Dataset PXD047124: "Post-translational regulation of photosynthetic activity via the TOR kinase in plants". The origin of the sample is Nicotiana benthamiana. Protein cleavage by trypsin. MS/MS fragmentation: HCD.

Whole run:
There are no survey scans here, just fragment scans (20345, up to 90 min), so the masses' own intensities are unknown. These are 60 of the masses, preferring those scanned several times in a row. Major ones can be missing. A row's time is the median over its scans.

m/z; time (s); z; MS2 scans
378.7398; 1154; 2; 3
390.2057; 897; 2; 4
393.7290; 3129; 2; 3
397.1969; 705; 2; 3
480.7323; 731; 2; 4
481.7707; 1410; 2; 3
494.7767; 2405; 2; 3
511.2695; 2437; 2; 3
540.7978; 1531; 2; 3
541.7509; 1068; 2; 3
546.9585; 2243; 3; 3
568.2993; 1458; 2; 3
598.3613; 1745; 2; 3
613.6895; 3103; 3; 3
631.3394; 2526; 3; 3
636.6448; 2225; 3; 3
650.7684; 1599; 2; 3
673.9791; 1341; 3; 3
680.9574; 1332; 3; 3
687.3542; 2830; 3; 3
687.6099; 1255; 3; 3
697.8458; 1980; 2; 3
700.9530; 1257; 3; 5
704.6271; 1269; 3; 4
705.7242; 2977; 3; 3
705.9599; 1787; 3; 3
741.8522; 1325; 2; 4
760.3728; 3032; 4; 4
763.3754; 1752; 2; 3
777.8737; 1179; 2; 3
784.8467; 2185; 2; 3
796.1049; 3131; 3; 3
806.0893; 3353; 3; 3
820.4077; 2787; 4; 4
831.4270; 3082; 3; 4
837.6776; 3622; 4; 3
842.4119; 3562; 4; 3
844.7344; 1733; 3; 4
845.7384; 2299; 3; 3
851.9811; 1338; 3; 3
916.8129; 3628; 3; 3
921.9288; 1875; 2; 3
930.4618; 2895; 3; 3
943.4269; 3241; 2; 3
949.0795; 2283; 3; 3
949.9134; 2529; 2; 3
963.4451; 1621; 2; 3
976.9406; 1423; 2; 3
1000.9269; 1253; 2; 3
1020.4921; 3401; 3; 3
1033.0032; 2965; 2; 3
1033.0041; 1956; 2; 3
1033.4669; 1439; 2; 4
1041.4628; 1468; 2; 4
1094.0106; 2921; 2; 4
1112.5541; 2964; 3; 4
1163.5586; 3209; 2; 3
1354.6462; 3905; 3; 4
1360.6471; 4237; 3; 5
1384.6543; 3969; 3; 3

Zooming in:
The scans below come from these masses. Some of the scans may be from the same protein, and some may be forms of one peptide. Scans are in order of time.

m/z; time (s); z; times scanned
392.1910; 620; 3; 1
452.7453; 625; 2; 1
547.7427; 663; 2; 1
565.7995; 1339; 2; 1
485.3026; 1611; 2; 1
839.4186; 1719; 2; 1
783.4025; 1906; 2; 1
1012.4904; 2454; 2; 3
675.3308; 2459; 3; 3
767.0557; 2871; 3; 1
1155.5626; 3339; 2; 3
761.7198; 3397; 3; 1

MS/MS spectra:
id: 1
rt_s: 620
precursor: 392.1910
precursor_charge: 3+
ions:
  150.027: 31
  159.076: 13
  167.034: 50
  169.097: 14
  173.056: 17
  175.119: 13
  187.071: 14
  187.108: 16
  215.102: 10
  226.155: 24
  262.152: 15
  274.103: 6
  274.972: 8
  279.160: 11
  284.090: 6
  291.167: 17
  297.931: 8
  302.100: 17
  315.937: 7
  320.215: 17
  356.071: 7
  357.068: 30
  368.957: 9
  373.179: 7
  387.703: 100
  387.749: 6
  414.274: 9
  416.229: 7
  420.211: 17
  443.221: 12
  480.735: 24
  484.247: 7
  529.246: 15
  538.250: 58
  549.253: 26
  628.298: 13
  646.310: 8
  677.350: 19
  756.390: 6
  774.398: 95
Ions assigned:
m/z 159.076: internal GE-CO
m/z 173.056: internal DG
m/z 187.071: internal GE
m/z 187.108: a2+
m/z 215.102: b2+
m/z 226.155: internal PK
m/z 274.103: internal EGS
m/z 284.090: internal DGE-H2O
m/z 291.167: y3+
m/z 302.100: internal DGE
m/z 387.703: y7++
m/z 420.211: y4+
m/z 443.221: y8-H2O++
m/z 480.735: y9++
m/z 529.246: y10-H2O++
m/z 538.250: y10++
m/z 549.253: y5+
m/z 628.298: internal PKEEGS
m/z 677.350: y6+
m/z 756.390: y7-H2O+
m/z 774.398: y7+
Peptide matches:
- VDGEPKEEGSK [near certain]

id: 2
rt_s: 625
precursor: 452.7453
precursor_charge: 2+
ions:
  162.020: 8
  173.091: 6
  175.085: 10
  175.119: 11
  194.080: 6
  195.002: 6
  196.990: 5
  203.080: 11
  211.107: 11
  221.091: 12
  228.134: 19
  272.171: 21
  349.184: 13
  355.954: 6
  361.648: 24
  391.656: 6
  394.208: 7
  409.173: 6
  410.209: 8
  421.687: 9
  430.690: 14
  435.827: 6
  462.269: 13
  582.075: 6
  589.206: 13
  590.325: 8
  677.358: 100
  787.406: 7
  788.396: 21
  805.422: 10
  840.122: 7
Ions assigned:
m/z 175.119: y1+
m/z 211.107: b2-NH3+
m/z 228.134: b2+
m/z 349.184: y3+
m/z 394.208: y7-H2O++
m/z 462.269: y4+
m/z 590.325: y5+
m/z 677.358: y6+
m/z 787.406: y7-H2O+
m/z 788.396: y7-NH3+
m/z 805.422: y7+
Peptide matches:
- VQSQISSR [near certain]

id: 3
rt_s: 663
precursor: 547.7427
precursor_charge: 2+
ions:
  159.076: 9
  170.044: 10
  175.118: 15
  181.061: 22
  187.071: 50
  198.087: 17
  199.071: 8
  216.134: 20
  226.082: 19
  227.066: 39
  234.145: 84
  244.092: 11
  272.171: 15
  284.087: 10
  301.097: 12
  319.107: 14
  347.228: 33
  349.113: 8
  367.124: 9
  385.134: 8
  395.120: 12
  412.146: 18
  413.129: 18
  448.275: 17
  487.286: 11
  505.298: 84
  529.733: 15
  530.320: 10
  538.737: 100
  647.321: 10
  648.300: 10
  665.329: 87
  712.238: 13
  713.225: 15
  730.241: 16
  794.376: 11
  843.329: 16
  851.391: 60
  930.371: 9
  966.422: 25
Ions assigned:
m/z 159.076: internal GT
m/z 187.071: internal GE
m/z 216.134: y2-H2O+
m/z 226.082: b2-H2O+
m/z 227.066: b2-NH3+
m/z 234.145: y2+
m/z 244.092: b2+
m/z 284.087: b3-NH3+
m/z 301.097: internal C[+57.0215]GT-H2O
m/z 319.107: internal C[+57.0215]GT
m/z 347.228: y3+
m/z 412.146: b4-H2O+
m/z 413.129: b4-NH3+
m/z 448.275: y4+
m/z 487.286: y5-H2O+
m/z 505.298: y5+
m/z 538.737: precursor-H2O++
m/z 647.321: y6-H2O+
m/z 648.300: y6-NH3+
m/z 665.329: y6+
m/z 730.241: b7-H2O+
m/z 794.376: y7+
m/z 843.329: b8-H2O+
m/z 851.391: y8+
m/z 930.371: b9-H2O+
m/z 966.422: y9+
Peptide matches:
- QDGEC[+57.0215]GTLSK [near certain]

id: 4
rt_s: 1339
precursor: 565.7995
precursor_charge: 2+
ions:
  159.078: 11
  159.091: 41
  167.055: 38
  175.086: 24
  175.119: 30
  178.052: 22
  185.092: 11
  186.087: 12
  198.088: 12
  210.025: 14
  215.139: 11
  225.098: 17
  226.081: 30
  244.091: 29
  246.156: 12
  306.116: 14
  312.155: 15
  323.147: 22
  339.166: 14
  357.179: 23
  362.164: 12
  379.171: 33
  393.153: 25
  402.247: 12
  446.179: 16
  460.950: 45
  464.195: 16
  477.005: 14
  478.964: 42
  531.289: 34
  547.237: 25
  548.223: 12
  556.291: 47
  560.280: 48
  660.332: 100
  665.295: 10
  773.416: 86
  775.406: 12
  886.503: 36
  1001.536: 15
Ions assigned:
m/z 175.119: y1+
m/z 226.081: b2-H2O+
m/z 244.091: b2+
m/z 339.166: b3-H2O+
m/z 357.179: b3+
m/z 402.247: y3+
m/z 531.289: y4+
m/z 556.291: precursor-H2O++
m/z 660.332: y5+
m/z 773.416: y6+
m/z 886.503: y7+
m/z 1001.536: y8+
Peptide matches:
- QDIIEENIR as its M+1 isotope [near certain]

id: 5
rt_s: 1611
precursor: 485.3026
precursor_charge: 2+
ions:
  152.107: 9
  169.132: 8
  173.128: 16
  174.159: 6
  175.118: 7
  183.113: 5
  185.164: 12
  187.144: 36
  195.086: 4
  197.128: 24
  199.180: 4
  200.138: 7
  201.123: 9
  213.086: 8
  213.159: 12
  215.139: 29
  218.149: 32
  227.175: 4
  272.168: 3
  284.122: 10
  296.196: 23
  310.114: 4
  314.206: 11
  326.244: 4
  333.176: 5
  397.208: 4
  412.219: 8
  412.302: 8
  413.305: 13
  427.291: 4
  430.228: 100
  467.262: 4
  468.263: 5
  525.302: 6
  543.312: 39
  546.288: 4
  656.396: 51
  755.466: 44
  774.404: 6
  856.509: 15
Ions assigned:
m/z 185.164: internal VL-CO
m/z 187.144: a2+
m/z 197.128: b2-H2O+
m/z 199.180: internal LL-CO
m/z 200.138: y2-H2O+
m/z 201.123: y2-NH3+
m/z 213.086: internal PD
m/z 213.159: internal VL
m/z 215.139: b2+
m/z 218.149: y2+
m/z 227.175: internal LL
m/z 284.122: internal PDA
m/z 296.196: b3-H2O+
m/z 314.206: b3+
m/z 326.244: internal VLL
m/z 333.176: y3+
m/z 397.208: internal LPDA
m/z 412.219: y4-H2O+
m/z 427.291: b4+
m/z 430.228: y4+
m/z 525.302: y5-H2O+
m/z 543.312: y5+
m/z 656.396: y6+
m/z 755.466: y7+
m/z 856.509: y8+
Peptide matches:
- LTVLLPDAK [near certain]

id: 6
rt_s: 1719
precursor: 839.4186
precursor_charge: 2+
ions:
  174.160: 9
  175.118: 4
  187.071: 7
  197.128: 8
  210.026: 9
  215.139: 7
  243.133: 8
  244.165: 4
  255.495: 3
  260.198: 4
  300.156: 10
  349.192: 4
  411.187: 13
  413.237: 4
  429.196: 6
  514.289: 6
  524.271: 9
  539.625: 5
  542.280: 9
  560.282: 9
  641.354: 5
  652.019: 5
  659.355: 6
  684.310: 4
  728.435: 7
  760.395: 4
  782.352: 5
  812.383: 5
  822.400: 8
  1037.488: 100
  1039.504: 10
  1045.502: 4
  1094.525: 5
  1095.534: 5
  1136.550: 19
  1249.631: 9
Ions assigned:
m/z 187.071: b2+
m/z 197.128: internal VP
m/z 215.139: internal LE-CO
m/z 243.133: internal LE
m/z 300.156: b3+
m/z 411.187: b4-H2O+
m/z 413.237: internal GLEL
m/z 429.196: b4+
m/z 514.289: a5+
m/z 524.271: b5-H2O+
m/z 542.280: b5+
m/z 641.354: b6+
m/z 684.310: y6+
m/z 812.383: y7+
m/z 1037.488: y9+
m/z 1136.550: y10+
m/z 1249.631: y11+
Peptide matches:
- EGLELVPQQAYSSEK [near certain]

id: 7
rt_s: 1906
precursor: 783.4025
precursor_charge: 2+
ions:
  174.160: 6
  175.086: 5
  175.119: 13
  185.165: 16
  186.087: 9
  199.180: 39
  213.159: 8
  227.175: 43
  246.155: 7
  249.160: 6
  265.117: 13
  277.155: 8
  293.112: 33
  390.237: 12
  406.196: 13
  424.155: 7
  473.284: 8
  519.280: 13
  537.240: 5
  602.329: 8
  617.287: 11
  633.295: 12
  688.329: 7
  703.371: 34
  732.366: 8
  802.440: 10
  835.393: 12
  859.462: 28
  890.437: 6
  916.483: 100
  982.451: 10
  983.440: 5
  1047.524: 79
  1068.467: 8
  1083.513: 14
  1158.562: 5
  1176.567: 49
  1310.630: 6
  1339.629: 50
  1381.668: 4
Ions assigned:
m/z 175.119: y1+
m/z 199.180: a2+
m/z 227.175: b2+
m/z 246.155: y2+
m/z 249.160: internal LY-CO
m/z 265.117: internal YE-CO
m/z 277.155: internal LY
m/z 293.112: internal YE
m/z 390.237: b3+
m/z 406.196: internal LYE
m/z 424.155: internal YEM
m/z 473.284: y4+
m/z 519.280: b4+
m/z 537.240: internal LYEM
m/z 602.329: y5+
m/z 703.371: y6+
m/z 802.440: y7+
m/z 859.462: y8+
m/z 916.483: y9+
m/z 1047.524: y10+
m/z 1158.562: y11-H2O+
m/z 1176.567: y11+
m/z 1339.629: y12+
Peptide matches:
- ILYEMGGVTENIAR [near certain]

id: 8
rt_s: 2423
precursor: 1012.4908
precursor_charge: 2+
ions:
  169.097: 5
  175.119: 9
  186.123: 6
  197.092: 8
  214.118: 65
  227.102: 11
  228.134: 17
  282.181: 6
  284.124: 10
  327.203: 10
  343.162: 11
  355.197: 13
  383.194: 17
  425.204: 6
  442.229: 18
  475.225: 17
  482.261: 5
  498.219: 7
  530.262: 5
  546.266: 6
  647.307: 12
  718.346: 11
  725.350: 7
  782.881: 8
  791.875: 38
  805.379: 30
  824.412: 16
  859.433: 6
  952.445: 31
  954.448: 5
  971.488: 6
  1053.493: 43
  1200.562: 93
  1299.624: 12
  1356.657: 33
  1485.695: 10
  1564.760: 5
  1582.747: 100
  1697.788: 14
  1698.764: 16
Ions assigned:
m/z 175.119: y1+
m/z 186.123: a2+
m/z 197.092: b2-NH3+
m/z 214.118: b2+
m/z 227.102: internal PE
m/z 228.134: internal NL
m/z 284.124: internal PEG
m/z 327.203: b3+
m/z 343.162: internal NLD
m/z 383.194: internal PEGV
m/z 425.204: b4-NH3+
m/z 442.229: b4+
m/z 475.225: y5+
m/z 530.262: internal PEGVF
m/z 546.266: y6+
m/z 647.307: y7+
m/z 718.346: y8+
m/z 725.350: b7+
m/z 782.881: y16-H2O++
m/z 791.875: y16++
m/z 805.379: y9+
m/z 824.412: b8+
m/z 952.445: y10+
m/z 954.448: b9-NH3+
m/z 971.488: b9+
m/z 1053.493: y11+
m/z 1200.562: y12+
m/z 1299.624: y13+
m/z 1356.657: y14+
m/z 1485.695: y15+
m/z 1582.747: y16+
m/z 1697.788: y17+
Peptide matches:
- VNLDPEGVFTFSATAGAGDR [near certain]

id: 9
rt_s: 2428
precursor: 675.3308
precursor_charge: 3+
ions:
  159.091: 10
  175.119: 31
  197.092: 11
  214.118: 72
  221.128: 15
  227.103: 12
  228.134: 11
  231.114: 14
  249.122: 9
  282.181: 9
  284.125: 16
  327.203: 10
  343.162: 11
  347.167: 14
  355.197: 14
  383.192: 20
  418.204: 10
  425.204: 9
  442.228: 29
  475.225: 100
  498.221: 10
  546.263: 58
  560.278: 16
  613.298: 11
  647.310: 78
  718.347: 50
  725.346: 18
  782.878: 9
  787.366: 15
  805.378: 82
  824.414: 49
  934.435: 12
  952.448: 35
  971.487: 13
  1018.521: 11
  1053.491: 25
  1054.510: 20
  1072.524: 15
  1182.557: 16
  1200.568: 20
Same neutral mass as scan 8, at another charge and at about the same time. The peaks in common include that scan's y5+, y6+, y7+, y8+, y9+, y10+, y11+ and y12+.
Ions assigned:
m/z 175.119: y1+
m/z 197.092: b2-NH3+
m/z 214.118: b2+
m/z 221.128: internal FT-CO
m/z 227.103: internal PE
m/z 228.134: internal NL
m/z 231.114: internal FT-H2O
m/z 249.122: internal FT
m/z 284.125: internal PEG
m/z 327.203: b3+
m/z 343.162: internal NLD
m/z 347.167: y3+
m/z 383.192: internal PEGV
m/z 418.204: y4+
m/z 425.204: b4-NH3+
m/z 442.228: b4+
m/z 475.225: y5+
m/z 546.263: y6+
m/z 647.310: y7+
m/z 718.347: y8+
m/z 725.346: b7+
m/z 782.878: y16-H2O++
m/z 787.366: y9-H2O+
m/z 805.378: y9+
m/z 824.414: b8+
m/z 934.435: y10-H2O+
m/z 952.448: y10+
m/z 971.487: b9+
m/z 1053.491: y11+
m/z 1054.510: b10-H2O+
m/z 1072.524: b10+
m/z 1182.557: y12-H2O+
m/z 1200.568: y12+
Peptide matches:
- VNLDPEGVFTFSATAGAGDR [near certain]

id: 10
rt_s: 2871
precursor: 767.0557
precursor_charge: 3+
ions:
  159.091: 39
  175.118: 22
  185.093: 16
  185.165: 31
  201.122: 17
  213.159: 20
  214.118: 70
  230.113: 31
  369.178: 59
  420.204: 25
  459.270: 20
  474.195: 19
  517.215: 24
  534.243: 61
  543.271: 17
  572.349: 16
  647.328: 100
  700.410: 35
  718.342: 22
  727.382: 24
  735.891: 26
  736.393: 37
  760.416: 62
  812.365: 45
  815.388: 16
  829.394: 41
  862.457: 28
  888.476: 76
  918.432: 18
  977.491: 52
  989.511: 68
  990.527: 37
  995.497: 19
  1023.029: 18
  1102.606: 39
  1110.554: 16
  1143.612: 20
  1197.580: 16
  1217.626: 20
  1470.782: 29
Ions assigned:
m/z 175.118: y1+
m/z 214.118: b2+
m/z 230.113: internal TQ
m/z 369.178: internal PGVD
m/z 420.204: y3+
m/z 517.215: y4-NH3+
m/z 534.243: y4+
m/z 647.328: y5+
m/z 727.382: y13-NH3++
m/z 735.891: y13++
m/z 736.393: y13++ isotope
m/z 760.416: y6+
m/z 812.365: b8-NH3+
m/z 829.394: b8+
m/z 888.476: y7+
m/z 989.511: y8+
m/z 1102.606: y9+
m/z 1197.580: b12+
m/z 1217.626: y10+
m/z 1470.782: y13+
Peptide matches:
- VNVEMNAAPGVDLTQLLNNMR [near certain]

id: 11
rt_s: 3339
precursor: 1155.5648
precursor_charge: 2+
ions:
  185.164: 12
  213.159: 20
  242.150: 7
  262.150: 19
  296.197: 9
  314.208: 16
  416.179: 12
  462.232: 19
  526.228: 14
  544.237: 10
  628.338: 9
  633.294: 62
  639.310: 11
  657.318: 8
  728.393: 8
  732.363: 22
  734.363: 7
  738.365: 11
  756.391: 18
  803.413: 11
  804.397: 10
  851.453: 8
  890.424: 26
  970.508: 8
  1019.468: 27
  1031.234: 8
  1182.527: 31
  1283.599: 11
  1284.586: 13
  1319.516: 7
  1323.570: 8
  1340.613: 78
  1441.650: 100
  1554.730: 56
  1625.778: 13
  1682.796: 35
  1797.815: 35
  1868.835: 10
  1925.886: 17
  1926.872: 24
Ions assigned: no assignments
Peptide matches: no reliable match

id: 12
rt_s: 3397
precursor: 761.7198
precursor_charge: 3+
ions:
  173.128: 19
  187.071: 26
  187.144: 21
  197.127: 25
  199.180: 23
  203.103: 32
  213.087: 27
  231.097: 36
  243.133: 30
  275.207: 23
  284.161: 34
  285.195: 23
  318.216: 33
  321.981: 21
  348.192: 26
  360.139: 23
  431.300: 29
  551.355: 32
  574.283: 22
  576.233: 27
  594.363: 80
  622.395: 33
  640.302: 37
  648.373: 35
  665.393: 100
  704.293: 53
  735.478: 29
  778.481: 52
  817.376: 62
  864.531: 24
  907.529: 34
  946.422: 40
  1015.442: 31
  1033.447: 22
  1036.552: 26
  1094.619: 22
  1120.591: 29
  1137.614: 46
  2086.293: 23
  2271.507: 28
Ions assigned:
m/z 187.071: b2+
m/z 203.103: internal TE-CO
m/z 213.087: internal TE-H2O
m/z 231.097: internal TE
m/z 243.133: internal LE
m/z 285.195: internal LK[+43.0058]
m/z 318.216: y2+
m/z 348.192: internal LAY
m/z 360.139: internal TEE
m/z 431.300: y3+
m/z 576.233: b5+
m/z 594.363: y4+
m/z 648.373: y5-NH3+
m/z 665.393: y5+
m/z 704.293: b6+
m/z 778.481: y6+
m/z 817.376: b7+
m/z 907.529: y7+
m/z 946.422: b8+
m/z 1015.442: b9-H2O+
m/z 1033.447: b9+
m/z 1036.552: y8+
m/z 1120.591: y9-NH3+
m/z 1137.614: y9+
Peptide matches:
- ADLEM[+15.9949]QIESLTEELAYLK[+43.0058]K [very likely]

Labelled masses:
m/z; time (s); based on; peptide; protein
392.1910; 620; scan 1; VDGEPKEEGSK; Co-chaperone protein p23 (A0A1U7VU22)
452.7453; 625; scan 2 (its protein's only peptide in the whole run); VQSQISSR; Protein IQ-DOMAIN 1-like (A0A1U7XTR3) (rests on one peptide)
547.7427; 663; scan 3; QDGEC[+57.0215]GTLSK; FLG2 of Homo sapiens, a contaminant
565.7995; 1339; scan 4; QDIIEENIR as its M+1 isotope; Uncharacterized protein LOC104232558 isoform X1 (A0A1U7X336)
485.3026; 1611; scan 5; LTVLLPDAK; Co-chaperone protein p23 (A0A1U7VU22)
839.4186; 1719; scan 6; EGLELVPQQAYSSEK; Uncharacterized protein LOC104232558 isoform X1 (A0A1U7X336)
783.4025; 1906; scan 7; ILYEMGGVTENIAR; rpl16
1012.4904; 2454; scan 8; VNLDPEGVFTFSATAGAGDR; Co-chaperone protein p23 (A0A1U7VU22)
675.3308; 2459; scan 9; VNLDPEGVFTFSATAGAGDR; Co-chaperone protein p23 (A0A1U7VU22)
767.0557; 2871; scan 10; VNVEMNAAPGVDLTQLLNNMR; KRT10 of Homo sapiens (or a close relative), a contaminant
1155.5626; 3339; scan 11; not assigned; -
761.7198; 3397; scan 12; ADLEM[+15.9949]QIESLTEELAYLK[+43.0058]K; KRT10 of Homo sapiens (or a close relative), a contaminant

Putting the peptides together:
- Scans 1, 5, 8 and 9: 3 peptides of Co-chaperone protein p23 (LOC104220652, A0A1U7VU22, Nicotiana sylvestris). These scans cover residues 18-26, 30-49 and 207-217 of its 223 residues.
- Scans 4 and 6: 2 peptides of Uncharacterized protein LOC104232558 isoform X1 (LOC104232558, A0A1U7X336, Nicotiana sylvestris). These scans cover residues 279-287 and 378-392 of its 758 residues.
- Scans 10 and 12: 2 peptides of Keratin, type I cytoskeletal 10 (KRT10, P13645, Homo sapiens), a common contaminant. These scans cover residues 267-285 and 302-322 of its 584 residues.